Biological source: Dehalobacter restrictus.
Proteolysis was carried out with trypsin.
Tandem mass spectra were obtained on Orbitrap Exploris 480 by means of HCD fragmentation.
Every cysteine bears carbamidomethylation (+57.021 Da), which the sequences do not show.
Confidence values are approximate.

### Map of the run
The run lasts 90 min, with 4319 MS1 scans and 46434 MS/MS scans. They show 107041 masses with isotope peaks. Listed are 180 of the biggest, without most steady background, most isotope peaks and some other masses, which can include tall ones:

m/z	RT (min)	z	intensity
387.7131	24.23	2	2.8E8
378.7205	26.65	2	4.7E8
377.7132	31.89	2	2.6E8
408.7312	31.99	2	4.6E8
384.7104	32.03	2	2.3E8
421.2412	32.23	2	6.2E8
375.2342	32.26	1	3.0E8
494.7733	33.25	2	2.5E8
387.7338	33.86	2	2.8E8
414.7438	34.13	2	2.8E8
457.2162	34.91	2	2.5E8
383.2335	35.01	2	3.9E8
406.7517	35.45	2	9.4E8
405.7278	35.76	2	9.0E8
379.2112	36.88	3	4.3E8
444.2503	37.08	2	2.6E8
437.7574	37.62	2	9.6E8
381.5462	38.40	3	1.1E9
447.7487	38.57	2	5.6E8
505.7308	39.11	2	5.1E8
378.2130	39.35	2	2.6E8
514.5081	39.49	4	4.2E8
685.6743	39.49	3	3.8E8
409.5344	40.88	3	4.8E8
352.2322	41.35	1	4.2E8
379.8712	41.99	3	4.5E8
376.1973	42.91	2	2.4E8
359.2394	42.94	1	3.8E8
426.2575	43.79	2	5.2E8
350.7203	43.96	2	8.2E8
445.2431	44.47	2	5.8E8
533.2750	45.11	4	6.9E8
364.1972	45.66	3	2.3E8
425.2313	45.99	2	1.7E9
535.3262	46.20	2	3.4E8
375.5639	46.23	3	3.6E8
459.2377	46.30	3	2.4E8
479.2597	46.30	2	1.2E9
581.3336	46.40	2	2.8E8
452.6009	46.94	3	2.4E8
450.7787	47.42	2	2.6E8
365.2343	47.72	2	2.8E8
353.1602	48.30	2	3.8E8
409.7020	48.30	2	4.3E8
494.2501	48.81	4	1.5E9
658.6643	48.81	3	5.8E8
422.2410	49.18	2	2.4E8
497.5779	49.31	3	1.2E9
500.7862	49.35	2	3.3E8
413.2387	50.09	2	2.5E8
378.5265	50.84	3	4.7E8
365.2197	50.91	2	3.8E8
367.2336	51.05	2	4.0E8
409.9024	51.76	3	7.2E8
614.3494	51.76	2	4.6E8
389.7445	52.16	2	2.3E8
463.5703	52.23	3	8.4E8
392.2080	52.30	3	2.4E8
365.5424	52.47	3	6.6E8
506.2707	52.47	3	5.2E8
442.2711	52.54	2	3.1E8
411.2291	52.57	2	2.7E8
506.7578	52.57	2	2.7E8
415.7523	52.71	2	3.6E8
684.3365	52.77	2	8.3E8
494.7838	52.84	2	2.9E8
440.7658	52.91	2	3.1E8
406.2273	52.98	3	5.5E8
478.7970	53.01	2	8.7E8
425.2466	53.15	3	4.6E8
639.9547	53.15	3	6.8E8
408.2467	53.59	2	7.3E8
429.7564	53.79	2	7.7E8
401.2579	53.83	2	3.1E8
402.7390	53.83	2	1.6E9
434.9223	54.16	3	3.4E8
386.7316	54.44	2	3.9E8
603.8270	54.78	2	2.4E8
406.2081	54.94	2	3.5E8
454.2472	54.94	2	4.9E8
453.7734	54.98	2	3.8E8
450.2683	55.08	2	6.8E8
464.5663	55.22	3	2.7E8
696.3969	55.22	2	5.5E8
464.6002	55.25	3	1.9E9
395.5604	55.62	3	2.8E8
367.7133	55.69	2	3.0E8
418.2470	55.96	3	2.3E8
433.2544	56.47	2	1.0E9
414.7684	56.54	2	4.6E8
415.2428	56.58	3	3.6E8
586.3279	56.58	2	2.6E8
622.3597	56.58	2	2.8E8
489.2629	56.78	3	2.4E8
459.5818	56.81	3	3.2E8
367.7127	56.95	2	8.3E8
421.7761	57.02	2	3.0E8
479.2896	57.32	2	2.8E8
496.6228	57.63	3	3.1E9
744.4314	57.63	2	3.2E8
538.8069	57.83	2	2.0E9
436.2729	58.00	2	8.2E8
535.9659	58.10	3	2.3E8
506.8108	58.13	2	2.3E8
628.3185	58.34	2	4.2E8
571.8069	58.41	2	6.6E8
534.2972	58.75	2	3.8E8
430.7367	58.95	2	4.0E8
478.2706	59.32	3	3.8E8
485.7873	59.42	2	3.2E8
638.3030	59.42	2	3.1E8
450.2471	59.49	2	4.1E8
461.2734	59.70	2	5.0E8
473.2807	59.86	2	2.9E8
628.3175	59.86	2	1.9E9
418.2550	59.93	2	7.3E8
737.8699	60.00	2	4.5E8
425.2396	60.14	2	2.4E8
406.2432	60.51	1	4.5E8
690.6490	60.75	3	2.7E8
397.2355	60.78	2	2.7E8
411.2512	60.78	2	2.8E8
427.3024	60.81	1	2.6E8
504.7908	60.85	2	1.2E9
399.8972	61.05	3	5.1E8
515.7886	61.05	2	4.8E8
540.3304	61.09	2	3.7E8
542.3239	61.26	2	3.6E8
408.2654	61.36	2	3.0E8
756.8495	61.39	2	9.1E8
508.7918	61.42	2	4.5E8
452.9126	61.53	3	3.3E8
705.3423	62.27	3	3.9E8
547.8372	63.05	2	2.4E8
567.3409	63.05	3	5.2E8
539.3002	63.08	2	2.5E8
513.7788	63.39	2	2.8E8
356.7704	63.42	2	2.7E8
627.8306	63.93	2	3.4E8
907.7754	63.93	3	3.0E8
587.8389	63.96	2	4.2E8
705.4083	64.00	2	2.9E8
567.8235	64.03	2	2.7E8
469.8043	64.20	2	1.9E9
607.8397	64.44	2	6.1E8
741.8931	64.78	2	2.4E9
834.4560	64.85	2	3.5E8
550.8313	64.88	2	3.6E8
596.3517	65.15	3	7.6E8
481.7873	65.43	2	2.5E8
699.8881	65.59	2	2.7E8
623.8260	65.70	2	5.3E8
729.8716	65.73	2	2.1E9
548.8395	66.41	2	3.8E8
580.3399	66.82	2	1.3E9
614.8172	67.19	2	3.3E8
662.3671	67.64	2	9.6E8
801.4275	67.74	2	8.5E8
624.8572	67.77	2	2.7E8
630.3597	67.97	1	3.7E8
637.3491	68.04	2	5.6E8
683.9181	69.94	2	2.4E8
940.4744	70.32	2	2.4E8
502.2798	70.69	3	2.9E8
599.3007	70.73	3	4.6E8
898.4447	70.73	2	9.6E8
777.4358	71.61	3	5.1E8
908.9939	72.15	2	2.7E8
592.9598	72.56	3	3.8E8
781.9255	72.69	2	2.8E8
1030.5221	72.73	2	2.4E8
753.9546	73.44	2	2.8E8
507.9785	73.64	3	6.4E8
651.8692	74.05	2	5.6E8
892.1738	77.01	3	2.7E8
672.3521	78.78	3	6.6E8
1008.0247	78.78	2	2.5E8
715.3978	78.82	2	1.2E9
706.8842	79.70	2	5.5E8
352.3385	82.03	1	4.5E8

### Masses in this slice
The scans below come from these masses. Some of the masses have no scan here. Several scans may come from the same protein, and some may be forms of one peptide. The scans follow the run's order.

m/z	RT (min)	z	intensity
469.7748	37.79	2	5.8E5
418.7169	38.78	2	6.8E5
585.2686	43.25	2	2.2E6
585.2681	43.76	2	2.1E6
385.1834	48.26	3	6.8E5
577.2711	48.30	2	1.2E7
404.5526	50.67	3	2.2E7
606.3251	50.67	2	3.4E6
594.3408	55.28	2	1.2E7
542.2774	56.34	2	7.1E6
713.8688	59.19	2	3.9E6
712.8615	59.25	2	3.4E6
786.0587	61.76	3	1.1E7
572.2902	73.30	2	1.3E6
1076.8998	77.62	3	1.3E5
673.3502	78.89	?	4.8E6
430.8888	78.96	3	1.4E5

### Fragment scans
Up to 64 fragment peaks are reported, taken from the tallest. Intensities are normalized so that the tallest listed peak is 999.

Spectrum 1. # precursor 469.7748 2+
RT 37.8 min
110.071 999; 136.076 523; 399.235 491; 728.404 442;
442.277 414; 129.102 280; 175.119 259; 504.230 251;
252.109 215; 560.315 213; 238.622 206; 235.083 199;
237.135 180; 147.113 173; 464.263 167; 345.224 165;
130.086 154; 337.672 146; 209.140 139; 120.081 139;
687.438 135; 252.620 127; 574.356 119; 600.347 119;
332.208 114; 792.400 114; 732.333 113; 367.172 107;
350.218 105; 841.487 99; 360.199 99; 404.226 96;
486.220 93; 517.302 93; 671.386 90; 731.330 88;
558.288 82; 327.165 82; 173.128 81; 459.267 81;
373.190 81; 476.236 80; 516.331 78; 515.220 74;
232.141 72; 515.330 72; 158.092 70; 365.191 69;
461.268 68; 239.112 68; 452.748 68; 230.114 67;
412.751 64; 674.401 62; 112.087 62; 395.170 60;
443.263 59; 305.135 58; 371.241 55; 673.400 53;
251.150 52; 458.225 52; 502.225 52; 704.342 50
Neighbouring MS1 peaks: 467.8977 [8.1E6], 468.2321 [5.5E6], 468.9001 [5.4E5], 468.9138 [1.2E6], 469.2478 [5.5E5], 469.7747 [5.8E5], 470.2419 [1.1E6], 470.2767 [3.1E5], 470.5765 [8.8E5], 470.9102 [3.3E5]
Peptide: NHILQSVK
Certainty: confident
Interpreted peaks: 147.113 (y1) | 461.268 (y4) | 574.356 (y5) | 687.438 (y6) | 412.751 (y7²⁺) | 252.109 (b2) | 365.191 (b3) | 129.102 (y1-H2O) | 130.086 (y1-NH3) | 443.263 (y4-H2O) | 235.083 (b2-NH3) | 110.071 (imm(H))

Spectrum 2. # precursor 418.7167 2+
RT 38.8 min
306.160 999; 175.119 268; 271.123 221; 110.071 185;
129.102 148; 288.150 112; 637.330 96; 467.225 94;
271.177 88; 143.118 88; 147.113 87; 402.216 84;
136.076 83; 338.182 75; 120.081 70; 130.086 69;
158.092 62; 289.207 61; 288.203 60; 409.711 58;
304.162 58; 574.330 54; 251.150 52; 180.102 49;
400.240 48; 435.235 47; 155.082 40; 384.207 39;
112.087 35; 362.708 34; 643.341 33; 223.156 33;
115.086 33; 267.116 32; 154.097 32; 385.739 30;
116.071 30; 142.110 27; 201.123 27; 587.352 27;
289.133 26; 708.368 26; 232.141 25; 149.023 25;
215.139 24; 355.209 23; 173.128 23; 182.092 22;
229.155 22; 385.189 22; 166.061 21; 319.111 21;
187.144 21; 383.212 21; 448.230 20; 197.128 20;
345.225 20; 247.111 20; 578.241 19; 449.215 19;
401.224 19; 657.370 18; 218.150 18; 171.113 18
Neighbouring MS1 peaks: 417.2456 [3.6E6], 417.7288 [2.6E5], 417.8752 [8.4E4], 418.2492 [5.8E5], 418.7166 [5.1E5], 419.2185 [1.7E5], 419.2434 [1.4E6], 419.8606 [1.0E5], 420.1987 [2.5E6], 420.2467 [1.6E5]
Peptide: QAGIEYR
Certainty: leaning
Interpreted peaks: 175.119 (y1) | 338.182 (y2) | 467.225 (y3) | 637.330 (y5) | 708.368 (y6) | 158.092 (y1-NH3) | 449.215 (y3-H2O) | 182.092 (b2-H2O) | 409.711 (p-H2O²⁺) | 112.087 (imm(R-NH3)) | 136.076 (imm(Y))

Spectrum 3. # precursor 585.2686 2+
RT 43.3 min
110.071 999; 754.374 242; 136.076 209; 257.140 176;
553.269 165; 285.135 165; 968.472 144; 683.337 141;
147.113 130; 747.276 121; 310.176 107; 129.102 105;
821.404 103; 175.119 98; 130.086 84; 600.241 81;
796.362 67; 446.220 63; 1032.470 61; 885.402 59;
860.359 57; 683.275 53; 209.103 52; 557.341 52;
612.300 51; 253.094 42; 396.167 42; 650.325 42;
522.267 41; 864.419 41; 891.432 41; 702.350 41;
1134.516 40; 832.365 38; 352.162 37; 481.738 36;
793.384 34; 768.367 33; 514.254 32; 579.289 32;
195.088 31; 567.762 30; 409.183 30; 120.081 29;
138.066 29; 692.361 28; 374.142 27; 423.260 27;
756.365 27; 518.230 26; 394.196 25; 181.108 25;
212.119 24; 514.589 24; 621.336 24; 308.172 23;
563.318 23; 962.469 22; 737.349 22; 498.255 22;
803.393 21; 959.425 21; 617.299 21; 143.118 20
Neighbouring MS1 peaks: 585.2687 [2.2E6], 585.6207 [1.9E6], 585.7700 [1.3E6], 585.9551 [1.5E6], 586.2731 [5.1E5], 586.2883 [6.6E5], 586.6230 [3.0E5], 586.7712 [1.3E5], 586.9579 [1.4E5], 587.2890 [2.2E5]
Peptide: HFEEGM[Oxidation]LYK
Certainty: confident
Interpreted peaks: 147.113 (y1) | 310.176 (y2) | 423.260 (y3) | 756.365 (y6) | 885.402 (y7) | 1032.470 (y8) | 285.135 (b2) | 600.241 (b5) | 747.276 (b6) | 374.142 (b6²⁺) | 860.359 (b7) | 129.102 (y1-H2O) | 130.086 (y1-NH3) | 553.269 (y4-NH3) | 563.318 (y5-CH4SO) | 692.361 (y6-CH4SO) | 821.404 (y7-CH4SO) | 968.472 (y8-CH4SO) | 396.167 (b3-H2O) | 683.275 (b6-CH4SO) | 796.362 (b7-CH4SO) | 959.425 (b8-CH4SO) | 257.140 (a2) | 832.365 (a7) | 110.071 (imm(H)) | 120.081 (imm(F)) | 136.076 (imm(Y))

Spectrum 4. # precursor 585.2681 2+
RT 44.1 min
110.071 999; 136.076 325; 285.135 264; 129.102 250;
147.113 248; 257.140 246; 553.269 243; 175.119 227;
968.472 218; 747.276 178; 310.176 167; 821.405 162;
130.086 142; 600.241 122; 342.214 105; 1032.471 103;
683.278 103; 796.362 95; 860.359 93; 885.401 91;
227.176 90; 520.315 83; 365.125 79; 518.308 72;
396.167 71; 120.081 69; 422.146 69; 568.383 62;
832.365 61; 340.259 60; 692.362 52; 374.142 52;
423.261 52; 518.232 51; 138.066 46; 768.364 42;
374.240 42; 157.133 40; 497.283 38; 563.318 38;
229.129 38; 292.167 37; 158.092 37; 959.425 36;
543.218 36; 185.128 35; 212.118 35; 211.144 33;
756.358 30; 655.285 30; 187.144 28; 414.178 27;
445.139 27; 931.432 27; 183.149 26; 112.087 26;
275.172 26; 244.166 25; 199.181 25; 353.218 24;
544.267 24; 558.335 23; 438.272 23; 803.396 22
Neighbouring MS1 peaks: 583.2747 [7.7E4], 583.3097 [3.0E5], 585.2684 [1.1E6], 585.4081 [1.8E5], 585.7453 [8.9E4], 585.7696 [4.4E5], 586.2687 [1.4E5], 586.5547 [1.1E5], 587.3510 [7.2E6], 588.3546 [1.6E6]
The same precursor as scan 3. The peaks in common include that scan's b6²⁺, b7, y1, y2, y3, y6, y7 and y8.
Peptide: HFEEGM[Oxidation]LYK
Certainty: confident
Interpreted peaks: 147.113 (y1) | 310.176 (y2) | 423.261 (y3) | 756.358 (y6) | 885.401 (y7) | 1032.471 (y8) | 285.135 (b2) | 414.178 (b3) | 543.218 (b4) | 600.241 (b5) | 747.276 (b6) | 374.142 (b6²⁺) | 860.359 (b7) | 129.102 (y1-H2O) | 130.086 (y1-NH3) | 292.167 (y2-H2O) | 553.269 (y4-NH3) | 563.318 (y5-CH4SO) | 692.362 (y6-CH4SO) | 821.405 (y7-CH4SO) | 968.472 (y8-CH4SO) | 396.167 (b3-H2O) | 683.278 (b6-CH4SO) | 796.362 (b7-CH4SO) | 959.425 (b8-CH4SO) | 257.140 (a2) | 832.365 (a7) | 110.071 (imm(H)) | 120.081 (imm(F)) | 136.076 (imm(Y))

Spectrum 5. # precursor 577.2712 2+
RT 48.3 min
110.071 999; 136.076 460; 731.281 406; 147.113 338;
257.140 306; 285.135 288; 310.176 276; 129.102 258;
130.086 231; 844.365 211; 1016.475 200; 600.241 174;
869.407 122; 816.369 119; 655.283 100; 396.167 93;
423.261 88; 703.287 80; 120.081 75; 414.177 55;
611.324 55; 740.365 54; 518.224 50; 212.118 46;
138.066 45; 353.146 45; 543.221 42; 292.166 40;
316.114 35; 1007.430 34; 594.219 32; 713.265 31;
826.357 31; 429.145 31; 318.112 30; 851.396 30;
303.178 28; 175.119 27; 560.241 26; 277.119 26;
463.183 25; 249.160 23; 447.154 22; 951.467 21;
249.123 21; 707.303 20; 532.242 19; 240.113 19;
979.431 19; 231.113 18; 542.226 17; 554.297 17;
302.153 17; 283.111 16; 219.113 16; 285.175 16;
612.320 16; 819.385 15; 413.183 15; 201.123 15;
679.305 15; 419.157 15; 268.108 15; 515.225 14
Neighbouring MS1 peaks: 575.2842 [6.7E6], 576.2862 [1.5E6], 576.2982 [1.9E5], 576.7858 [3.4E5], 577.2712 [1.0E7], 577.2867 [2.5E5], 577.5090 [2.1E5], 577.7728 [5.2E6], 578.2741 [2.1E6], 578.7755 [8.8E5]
Relative to scan 4, the neutral mass is about 15.99 Da lighter. Recurring here: scan 4's b2, b3, b4, b5, y1, y2 and y3. Moved by the same mass: scan 4's b6 to 731.281, b7 to 844.365, y6 to 740.365, y7 to 869.407, y8 to 1016.475.
Peptide: HFEEGMLYK
Certainty: confident
Interpreted peaks: 147.113 (y1) | 310.176 (y2) | 423.261 (y3) | 554.297 (y4) | 611.324 (y5) | 740.365 (y6) | 869.407 (y7) | 1016.475 (y8) | 285.135 (b2) | 414.177 (b3) | 543.221 (b4) | 600.241 (b5) | 731.281 (b6) | 844.365 (b7) | 1007.430 (b8) | 129.102 (y1-H2O) | 130.086 (y1-NH3) | 292.166 (y2-H2O) | 851.396 (y7-H2O) | 396.167 (b3-H2O) | 713.265 (b6-H2O) | 826.357 (b7-H2O) | 257.140 (a2) | 515.225 (a4) | 703.287 (a6) | 816.369 (a7) | 979.431 (a8) | 249.123 (int(FE-CO)) | 277.119 (int(FE)) | 302.153 (int(GML)) | 316.114 (int(EEG)) | 318.112 (int(EGM)) | 447.154 (int(EEGM)) | 463.183 (int(FEEG)) | 110.071 (imm(H)) | 120.081 (imm(F)) | 136.076 (imm(Y))

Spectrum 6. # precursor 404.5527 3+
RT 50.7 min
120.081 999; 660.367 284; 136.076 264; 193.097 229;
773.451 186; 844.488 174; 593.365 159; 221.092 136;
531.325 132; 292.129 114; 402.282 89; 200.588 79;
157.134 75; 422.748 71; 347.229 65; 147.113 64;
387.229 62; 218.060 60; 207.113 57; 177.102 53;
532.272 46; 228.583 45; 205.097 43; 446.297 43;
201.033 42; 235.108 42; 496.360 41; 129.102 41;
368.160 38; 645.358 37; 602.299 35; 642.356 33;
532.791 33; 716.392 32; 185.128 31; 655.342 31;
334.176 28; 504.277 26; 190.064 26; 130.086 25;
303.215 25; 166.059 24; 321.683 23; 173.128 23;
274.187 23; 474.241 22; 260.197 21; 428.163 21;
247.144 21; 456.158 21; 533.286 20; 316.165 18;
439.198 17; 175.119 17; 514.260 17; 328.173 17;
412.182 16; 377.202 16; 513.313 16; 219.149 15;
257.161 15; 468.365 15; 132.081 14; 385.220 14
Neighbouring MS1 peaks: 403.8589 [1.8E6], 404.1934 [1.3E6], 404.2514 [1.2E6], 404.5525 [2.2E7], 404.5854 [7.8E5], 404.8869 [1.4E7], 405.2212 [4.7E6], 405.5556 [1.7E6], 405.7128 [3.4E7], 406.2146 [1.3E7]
Peptide: FGYALEEVRK
Certainty: confident
Interpreted peaks: 147.113 (y1) | 303.215 (y2) | 402.282 (y3) | 531.325 (y4) | 660.367 (y5) | 773.451 (y6) | 387.229 (y6²⁺) | 844.488 (y7) | 422.748 (y7²⁺) | 504.277 (y8²⁺) | 532.791 (y9²⁺) | 205.097 (b2) | 368.160 (b3) | 439.198 (b4) | 129.102 (y1-H2O) | 130.086 (y1-NH3) | 513.313 (y4-H2O) | 257.161 (y4-H2O²⁺) | 642.356 (y5-H2O) | 321.683 (y5-H2O²⁺) | 177.102 (a2) | 157.134 (int(AL-CO)) | 185.128 (int(AL)) | 193.097 (int(GY-CO)) | 207.113 (int(YA-CO)) | 221.092 (int(GY)) | 235.108 (int(YA)) | 292.129 (int(GYA)) | 385.220 (int(EVR)) | 514.260 (int(EEVR)) | 120.081 (imm(F)) | 136.076 (imm(Y))

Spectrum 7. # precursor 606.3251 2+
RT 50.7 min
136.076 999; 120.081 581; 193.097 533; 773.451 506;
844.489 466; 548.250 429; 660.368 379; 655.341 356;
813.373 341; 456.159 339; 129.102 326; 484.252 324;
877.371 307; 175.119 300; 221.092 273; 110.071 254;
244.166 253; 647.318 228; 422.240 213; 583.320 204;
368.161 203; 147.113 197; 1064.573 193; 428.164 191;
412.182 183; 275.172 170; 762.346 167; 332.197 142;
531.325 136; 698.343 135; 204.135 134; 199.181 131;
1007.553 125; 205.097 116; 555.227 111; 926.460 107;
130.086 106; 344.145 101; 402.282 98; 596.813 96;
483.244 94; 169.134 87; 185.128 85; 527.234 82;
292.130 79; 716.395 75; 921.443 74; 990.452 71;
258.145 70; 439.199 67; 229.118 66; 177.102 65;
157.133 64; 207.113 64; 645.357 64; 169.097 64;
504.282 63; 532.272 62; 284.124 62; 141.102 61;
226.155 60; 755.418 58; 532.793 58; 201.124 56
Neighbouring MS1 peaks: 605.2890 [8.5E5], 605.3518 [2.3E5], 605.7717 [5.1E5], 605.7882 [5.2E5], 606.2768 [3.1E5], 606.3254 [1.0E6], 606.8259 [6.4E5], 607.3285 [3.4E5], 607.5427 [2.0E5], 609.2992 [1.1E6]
The same neutral mass as scan 6, at another charge and at about the same time. The peaks in common include that scan's y1, y3, y4, y5, y6, y7, y8²⁺ and y9²⁺.
Peptide: FGYALEEVRK
Certainty: confident
Interpreted peaks: 147.113 (y1) | 402.282 (y3) | 531.325 (y4) | 660.368 (y5) | 773.451 (y6) | 844.489 (y7) | 1007.553 (y8) | 504.282 (y8²⁺) | 1064.573 (y9) | 532.793 (y9²⁺) | 205.097 (b2) | 368.161 (b3) | 439.199 (b4) | 129.102 (y1-H2O) | 130.086 (y1-NH3) | 177.102 (a2) | 292.130 (int(GYA)) | 120.081 (imm(F)) | 136.076 (imm(Y))

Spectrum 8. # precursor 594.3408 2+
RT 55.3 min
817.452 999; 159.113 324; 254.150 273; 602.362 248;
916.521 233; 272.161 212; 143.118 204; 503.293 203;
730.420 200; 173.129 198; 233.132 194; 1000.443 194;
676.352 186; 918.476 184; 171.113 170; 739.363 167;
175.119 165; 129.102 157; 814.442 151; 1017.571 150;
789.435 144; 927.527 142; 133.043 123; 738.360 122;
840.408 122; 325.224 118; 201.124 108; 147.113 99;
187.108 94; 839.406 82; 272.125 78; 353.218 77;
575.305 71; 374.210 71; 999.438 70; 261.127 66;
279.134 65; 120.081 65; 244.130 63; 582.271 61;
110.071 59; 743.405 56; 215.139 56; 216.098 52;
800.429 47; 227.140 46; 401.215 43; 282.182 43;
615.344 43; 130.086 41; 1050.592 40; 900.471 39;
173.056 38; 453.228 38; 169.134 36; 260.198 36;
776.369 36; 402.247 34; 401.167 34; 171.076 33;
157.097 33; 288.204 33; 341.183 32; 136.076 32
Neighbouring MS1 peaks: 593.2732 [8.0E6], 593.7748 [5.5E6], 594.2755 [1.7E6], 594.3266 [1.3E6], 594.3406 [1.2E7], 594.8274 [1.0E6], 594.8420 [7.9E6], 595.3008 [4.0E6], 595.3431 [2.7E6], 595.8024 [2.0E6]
Peptide: GLTVSQVTNLR
Certainty: confident
Interpreted peaks: 175.119 (y1) | 288.204 (y2) | 402.247 (y3) | 503.293 (y4) | 602.362 (y5) | 730.420 (y6) | 817.452 (y7) | 916.521 (y8) | 1017.571 (y9) | 171.113 (b2) | 272.161 (b3) | 900.471 (b9) | 800.429 (y7-NH3) | 254.150 (b3-H2O) | 353.218 (b4-H2O) | 143.118 (a2) | 159.113 (int(VS-CO)) | 173.129 (int(TV-CO)) | 187.108 (int(VS)) | 201.124 (int(TV)) | 215.139 (int(LT)) | 216.098 (int(SQ))
Looks chimeric with: M[Oxidation]ILAQTLPER (2+, m/z 594.33): 261.127 (b2) | 374.210 (b3) | 401.215 (y3) | 615.344 (y5) | 743.405 (y6) | 814.442 (y7) | 927.527 (y8)

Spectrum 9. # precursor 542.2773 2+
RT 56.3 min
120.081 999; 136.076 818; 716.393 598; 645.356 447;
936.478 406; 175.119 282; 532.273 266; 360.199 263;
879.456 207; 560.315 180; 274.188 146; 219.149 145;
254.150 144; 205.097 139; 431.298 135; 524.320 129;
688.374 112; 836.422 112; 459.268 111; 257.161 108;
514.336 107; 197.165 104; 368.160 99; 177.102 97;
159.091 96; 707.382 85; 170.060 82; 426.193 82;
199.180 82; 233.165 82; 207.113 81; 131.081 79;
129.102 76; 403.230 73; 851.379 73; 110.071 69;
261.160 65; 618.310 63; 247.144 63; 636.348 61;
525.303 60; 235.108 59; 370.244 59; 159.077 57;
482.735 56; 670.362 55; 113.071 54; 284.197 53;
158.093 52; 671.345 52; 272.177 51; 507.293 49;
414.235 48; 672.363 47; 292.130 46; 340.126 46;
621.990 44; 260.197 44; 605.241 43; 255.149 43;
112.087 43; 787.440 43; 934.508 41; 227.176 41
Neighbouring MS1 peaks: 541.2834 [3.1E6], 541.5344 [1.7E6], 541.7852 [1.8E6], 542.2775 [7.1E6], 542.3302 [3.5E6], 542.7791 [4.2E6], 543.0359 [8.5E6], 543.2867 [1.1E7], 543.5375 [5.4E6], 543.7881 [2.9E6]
Against scan 7, this peptide measures about 128.10 Da lighter. Recurring here: that scan's b2 and b3. Shifted by that mass: that scan's y3 to 274.188 (y2 here), y4 to 403.230 (y3 here), y5 to 532.273 (y4 here), y6 to 645.356 (y5 here), y7 to 716.393 (y6 here).
Peptide: FGYALEEVR
Certainty: confident
Interpreted peaks: 175.119 (y1) | 274.188 (y2) | 403.230 (y3) | 532.273 (y4) | 645.356 (y5) | 716.393 (y6) | 879.456 (y7) | 936.478 (y8) | 205.097 (b2) | 368.160 (b3) | 158.093 (y1-NH3) | 257.161 (y2-NH3) | 177.102 (a2) | 207.113 (int(YA-CO)) | 235.108 (int(YA)) | 292.130 (int(GYA)) | 112.087 (imm(R-NH3)) | 120.081 (imm(F)) | 136.076 (imm(Y))
Looks chimeric with: GTILFVSHDHQFVQTVANR (4+, m/z 543.04): 159.077 (b2) | 360.199 (y3) | 459.268 (y4) | 560.315 (y5) | 688.374 (y6) | 787.440 (y7) | 934.508 (y8)

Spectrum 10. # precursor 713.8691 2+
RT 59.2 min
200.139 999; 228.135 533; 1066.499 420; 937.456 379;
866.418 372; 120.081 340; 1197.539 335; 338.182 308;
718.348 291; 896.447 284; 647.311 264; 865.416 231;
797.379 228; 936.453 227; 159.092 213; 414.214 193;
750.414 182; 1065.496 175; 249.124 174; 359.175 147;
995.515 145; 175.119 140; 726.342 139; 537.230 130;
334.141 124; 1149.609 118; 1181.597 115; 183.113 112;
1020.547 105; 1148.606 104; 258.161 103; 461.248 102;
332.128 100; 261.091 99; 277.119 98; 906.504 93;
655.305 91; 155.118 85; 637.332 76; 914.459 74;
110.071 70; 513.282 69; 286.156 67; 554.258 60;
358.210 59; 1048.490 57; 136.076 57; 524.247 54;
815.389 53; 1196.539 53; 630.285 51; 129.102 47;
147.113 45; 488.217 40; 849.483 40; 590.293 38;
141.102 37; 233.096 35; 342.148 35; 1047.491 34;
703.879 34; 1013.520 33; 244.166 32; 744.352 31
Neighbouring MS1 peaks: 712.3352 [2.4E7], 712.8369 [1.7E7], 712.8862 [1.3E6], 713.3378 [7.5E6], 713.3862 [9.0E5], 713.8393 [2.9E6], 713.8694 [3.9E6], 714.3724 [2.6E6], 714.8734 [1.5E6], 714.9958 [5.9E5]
Peptide: FEGANGVILADYR isolated at M+2
Certainty: confident
Interpreted peaks: 175.119 (y1) | 338.182 (y2) | 524.247 (y4) | 637.332 (y5) | 750.414 (y6) | 849.483 (y7) | 906.504 (y8) | 1020.547 (y9) | 1148.606 (y11) | 277.119 (b2) | 334.141 (b3) | 249.124 (a2) | 120.081 (imm(F)) | 136.076 (imm(Y)) | 1149.609 (y11 iso1)

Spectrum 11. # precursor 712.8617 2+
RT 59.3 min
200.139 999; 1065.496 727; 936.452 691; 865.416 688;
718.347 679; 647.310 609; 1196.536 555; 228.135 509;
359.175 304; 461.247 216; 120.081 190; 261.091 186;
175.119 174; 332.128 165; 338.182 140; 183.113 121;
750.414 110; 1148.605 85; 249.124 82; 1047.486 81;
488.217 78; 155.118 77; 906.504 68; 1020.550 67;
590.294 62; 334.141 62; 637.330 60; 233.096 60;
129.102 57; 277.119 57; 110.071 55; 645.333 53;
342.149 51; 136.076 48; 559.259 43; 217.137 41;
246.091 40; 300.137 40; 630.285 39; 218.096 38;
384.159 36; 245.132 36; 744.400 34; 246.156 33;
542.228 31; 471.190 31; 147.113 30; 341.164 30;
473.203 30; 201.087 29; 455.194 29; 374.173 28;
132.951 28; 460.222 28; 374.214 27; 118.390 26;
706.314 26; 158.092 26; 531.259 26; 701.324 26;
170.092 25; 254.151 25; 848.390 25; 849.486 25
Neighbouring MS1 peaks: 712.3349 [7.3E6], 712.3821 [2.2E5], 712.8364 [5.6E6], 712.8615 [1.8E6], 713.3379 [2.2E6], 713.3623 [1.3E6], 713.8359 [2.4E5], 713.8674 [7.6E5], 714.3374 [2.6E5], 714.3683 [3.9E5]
Peptide: FEGANGVILADYR
Certainty: fairly confident
Interpreted peaks: 175.119 (y1) | 338.182 (y2) | 637.330 (y5) | 750.414 (y6) | 849.486 (y7) | 906.504 (y8) | 1020.550 (y9) | 1148.605 (y11) | 277.119 (b2) | 334.141 (b3) | 158.092 (y1-NH3) | 249.124 (a2) | 120.081 (imm(F)) | 136.076 (imm(Y))
Looks chimeric with: NLMEAFAGESQAR (2+, m/z 712.34): 228.135 (b2) | 246.156 (y2) | 359.175 (b3) | 374.214 (y3) | 461.247 (y4) | 488.217 (b4) | 559.259 (b5) | 647.310 (y6) | 718.347 (y7) | 865.416 (y8) | 936.452 (y9) | 1065.496 (y10) | 1196.536 (y11)

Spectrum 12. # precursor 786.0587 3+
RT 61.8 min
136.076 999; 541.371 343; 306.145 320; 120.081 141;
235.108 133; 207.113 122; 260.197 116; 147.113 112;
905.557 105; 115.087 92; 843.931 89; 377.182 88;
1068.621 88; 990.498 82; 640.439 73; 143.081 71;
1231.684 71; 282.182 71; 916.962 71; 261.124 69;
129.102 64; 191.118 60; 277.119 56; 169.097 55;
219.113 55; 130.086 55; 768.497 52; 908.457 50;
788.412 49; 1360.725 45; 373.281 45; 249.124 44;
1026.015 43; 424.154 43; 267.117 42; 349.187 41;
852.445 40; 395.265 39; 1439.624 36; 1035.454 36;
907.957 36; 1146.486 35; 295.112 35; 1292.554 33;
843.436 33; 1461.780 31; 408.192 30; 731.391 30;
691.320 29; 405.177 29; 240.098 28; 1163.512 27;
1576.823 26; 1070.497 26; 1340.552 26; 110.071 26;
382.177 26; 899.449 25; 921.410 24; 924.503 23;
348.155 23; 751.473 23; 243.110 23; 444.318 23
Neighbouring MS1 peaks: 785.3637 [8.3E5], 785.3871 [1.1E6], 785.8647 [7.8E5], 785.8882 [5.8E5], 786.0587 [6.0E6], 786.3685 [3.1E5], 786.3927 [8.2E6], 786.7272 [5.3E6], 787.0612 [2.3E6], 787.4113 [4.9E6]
Peptide: AAYAFEQNTEYYHQVPALLK
Certainty: confident
Interpreted peaks: 147.113 (y1) | 260.197 (y2) | 373.281 (y3) | 444.318 (y4) | 541.371 (y5) | 640.439 (y6) | 768.497 (y7) | 905.557 (y8) | 1068.621 (y9) | 1231.684 (y10) | 1360.725 (y11) | 1461.780 (y12) | 731.391 (y12²⁺) | 788.412 (y13²⁺) | 852.445 (y14²⁺) | 916.962 (y15²⁺) | 990.498 (y16²⁺) | 1026.015 (y17²⁺) | 143.081 (b2) | 306.145 (b3) | 377.182 (b4) | 129.102 (y1-H2O) | 130.086 (y1-NH3) | 751.473 (y7-NH3) | 843.436 (y14-H2O²⁺) | 843.931 (y14-NH3²⁺) | 907.957 (y15-H2O²⁺) | 908.457 (y15-NH3²⁺) | 115.087 (a2) | 349.187 (a4) | 169.097 (int(PA)) | 191.118 (int(AF-CO)) | 207.113 (int(AY-CO)) | 219.113 (int(AF)) | 235.108 (int(AY)) | 243.110 (int(QN)) | 249.124 (int(FE-CO)) | 277.119 (int(FE)) | 282.182 (int(PAL)) | 348.155 (int(AFE)) | 382.177 (int(YAF)) | 395.265 (int(PALL)) | 405.177 (int(FEQ)) | 110.071 (imm(H)) | 120.081 (imm(F)) | 136.076 (imm(Y))

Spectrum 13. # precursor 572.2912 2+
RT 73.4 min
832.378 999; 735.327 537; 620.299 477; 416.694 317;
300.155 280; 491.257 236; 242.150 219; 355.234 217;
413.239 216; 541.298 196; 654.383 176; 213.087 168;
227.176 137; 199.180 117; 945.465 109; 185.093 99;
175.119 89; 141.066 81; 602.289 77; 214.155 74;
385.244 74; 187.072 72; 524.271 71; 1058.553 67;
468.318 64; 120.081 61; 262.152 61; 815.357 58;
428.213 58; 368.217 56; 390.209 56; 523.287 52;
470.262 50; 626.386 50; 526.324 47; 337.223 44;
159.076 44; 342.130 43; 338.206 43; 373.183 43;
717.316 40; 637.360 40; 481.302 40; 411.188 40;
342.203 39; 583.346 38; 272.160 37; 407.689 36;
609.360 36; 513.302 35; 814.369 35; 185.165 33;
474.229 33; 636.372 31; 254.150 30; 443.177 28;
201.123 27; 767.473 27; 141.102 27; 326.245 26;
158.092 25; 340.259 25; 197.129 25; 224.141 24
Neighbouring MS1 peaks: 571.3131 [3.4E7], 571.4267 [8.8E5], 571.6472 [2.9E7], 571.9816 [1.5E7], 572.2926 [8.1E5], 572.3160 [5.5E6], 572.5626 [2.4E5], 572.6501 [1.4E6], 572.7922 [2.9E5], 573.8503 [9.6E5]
Peptide: none found
Part of the spectrum fits: ADLIQILLPDETQSR (3+, m/z 571.31): 175.119 (y1) | 187.072 (b2) | 262.152 (y2) | 300.155 (b3) | 390.209 (y3) | 413.239 (b4) | 491.257 (y4) | 541.298 (b5) | 620.299 (y5) | 654.383 (b6) | 735.327 (y6) | 832.378 (y7) | 945.465 (y8) | 1058.553 (y9)

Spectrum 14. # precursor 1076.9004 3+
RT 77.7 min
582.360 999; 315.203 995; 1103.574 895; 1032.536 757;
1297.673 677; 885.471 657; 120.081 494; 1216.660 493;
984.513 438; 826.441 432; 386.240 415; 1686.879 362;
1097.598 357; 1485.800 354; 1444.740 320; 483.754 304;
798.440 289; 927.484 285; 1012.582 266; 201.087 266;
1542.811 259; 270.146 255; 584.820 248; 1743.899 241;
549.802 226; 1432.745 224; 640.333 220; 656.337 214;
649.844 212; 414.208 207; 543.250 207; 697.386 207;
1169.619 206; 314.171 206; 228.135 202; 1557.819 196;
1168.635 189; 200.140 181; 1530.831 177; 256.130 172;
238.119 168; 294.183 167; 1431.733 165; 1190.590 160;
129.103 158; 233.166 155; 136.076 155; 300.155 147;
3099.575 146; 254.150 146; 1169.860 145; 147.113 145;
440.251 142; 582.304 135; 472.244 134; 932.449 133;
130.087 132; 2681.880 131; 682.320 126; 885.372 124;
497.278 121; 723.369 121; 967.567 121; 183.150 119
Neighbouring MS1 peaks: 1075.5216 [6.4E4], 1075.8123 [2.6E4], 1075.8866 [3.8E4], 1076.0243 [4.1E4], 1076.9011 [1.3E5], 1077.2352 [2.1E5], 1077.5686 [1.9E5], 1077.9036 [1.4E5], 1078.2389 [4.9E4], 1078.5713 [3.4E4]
Peptide: RAADEIGITGLAEFLEGPTALAFSTDPVAPAK
Certainty: confident
Interpreted peaks: 147.113 (y1) | 315.203 (y3) | 386.240 (y4) | 582.360 (y6) | 697.386 (y7) | 798.440 (y8) | 885.471 (y9) | 1032.536 (y10) | 1103.574 (y11) | 1216.660 (y12) | 1485.800 (y15) | 1542.811 (y16) | 414.208 (b4) | 543.250 (b5) | 656.337 (b6) | 826.441 (b8) | 927.484 (b9) | 984.513 (b10) | 1097.598 (b11) | 1168.635 (b12) | 584.820 (b12²⁺) | 1297.673 (b13) | 1444.740 (b14) | 1557.819 (b15) | 1686.879 (b16) | 1743.899 (b17) | 129.103 (y1-H2O) | 130.087 (y1-NH3) | 200.140 (y2-H2O) | 483.754 (b10-H2O²⁺) | 640.333 (b13-H2O²⁺) | 201.087 (int(AE)) | 238.119 (int(GPT-H2O)) | 256.130 (int(GPT)) | 270.146 (int(PTA)) | 300.155 (int(EIG)) | 314.171 (int(LAE)) | 120.081 (imm(F))

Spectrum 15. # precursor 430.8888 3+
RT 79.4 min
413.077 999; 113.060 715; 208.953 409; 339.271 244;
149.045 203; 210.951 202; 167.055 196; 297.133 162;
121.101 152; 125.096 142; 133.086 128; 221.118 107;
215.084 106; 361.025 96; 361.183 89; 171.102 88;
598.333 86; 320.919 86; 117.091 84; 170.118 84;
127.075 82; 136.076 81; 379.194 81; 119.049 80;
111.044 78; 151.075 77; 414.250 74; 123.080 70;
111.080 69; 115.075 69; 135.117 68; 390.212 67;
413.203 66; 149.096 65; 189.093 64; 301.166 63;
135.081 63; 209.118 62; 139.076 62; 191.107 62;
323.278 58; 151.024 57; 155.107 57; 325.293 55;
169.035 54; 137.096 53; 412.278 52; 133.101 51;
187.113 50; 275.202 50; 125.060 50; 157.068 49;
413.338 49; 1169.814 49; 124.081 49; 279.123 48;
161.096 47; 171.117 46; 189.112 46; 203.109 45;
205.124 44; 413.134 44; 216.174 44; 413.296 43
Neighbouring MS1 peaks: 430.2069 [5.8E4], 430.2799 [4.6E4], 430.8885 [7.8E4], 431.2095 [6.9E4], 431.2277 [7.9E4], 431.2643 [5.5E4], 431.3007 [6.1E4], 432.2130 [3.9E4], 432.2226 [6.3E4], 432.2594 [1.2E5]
Peptide: not identified

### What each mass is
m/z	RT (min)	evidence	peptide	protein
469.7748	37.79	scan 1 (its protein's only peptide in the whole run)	NHILQSVK	ATP-binding cassette domain-containing protein (A0A857DMV6) (rests on one peptide)
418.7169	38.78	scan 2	QAGIEYR (uncertain)	rplJ, if the peptide is right
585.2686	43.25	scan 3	HFEEGM[Oxidation]LYK	gatA
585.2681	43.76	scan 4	HFEEGM[Oxidation]LYK	gatA
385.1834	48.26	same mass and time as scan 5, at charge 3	HFEEGMLYK	gatA
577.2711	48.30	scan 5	HFEEGMLYK	gatA
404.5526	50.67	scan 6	FGYALEEVRK	rplJ
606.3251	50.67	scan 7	FGYALEEVRK	rplJ
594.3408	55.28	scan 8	GLTVSQVTNLR	rplJ
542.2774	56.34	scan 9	FGYALEEVR	rplJ
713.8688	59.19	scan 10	FEGANGVILADYR isolated at M+2	rplJ
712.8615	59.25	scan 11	FEGANGVILADYR	rplJ
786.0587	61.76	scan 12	AAYAFEQNTEYYHQVPALLK	gatA
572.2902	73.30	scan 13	unknown	-
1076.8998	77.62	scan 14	RAADEIGITGLAEFLEGPTALAFSTDPVAPAK	rplJ
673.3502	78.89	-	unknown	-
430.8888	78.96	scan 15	unknown	-

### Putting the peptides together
- Scans 3, 4, 5 and 12: 2 peptides of Glutamyl-tRNA(Gln) amidotransferase subunit A (gatA, A0A857DIK4). These scans cover residues 456-484 of its 487 residues.
- Scans 6, 7, 8, 9, 10, 11 and 14: 5 peptides of Large ribosomal subunit protein uL10 (rplJ, A0A857DEE6). These scans cover residues 18-41, 61-92 and 159-168 of its 174 residues. Scan 2 may belong here too.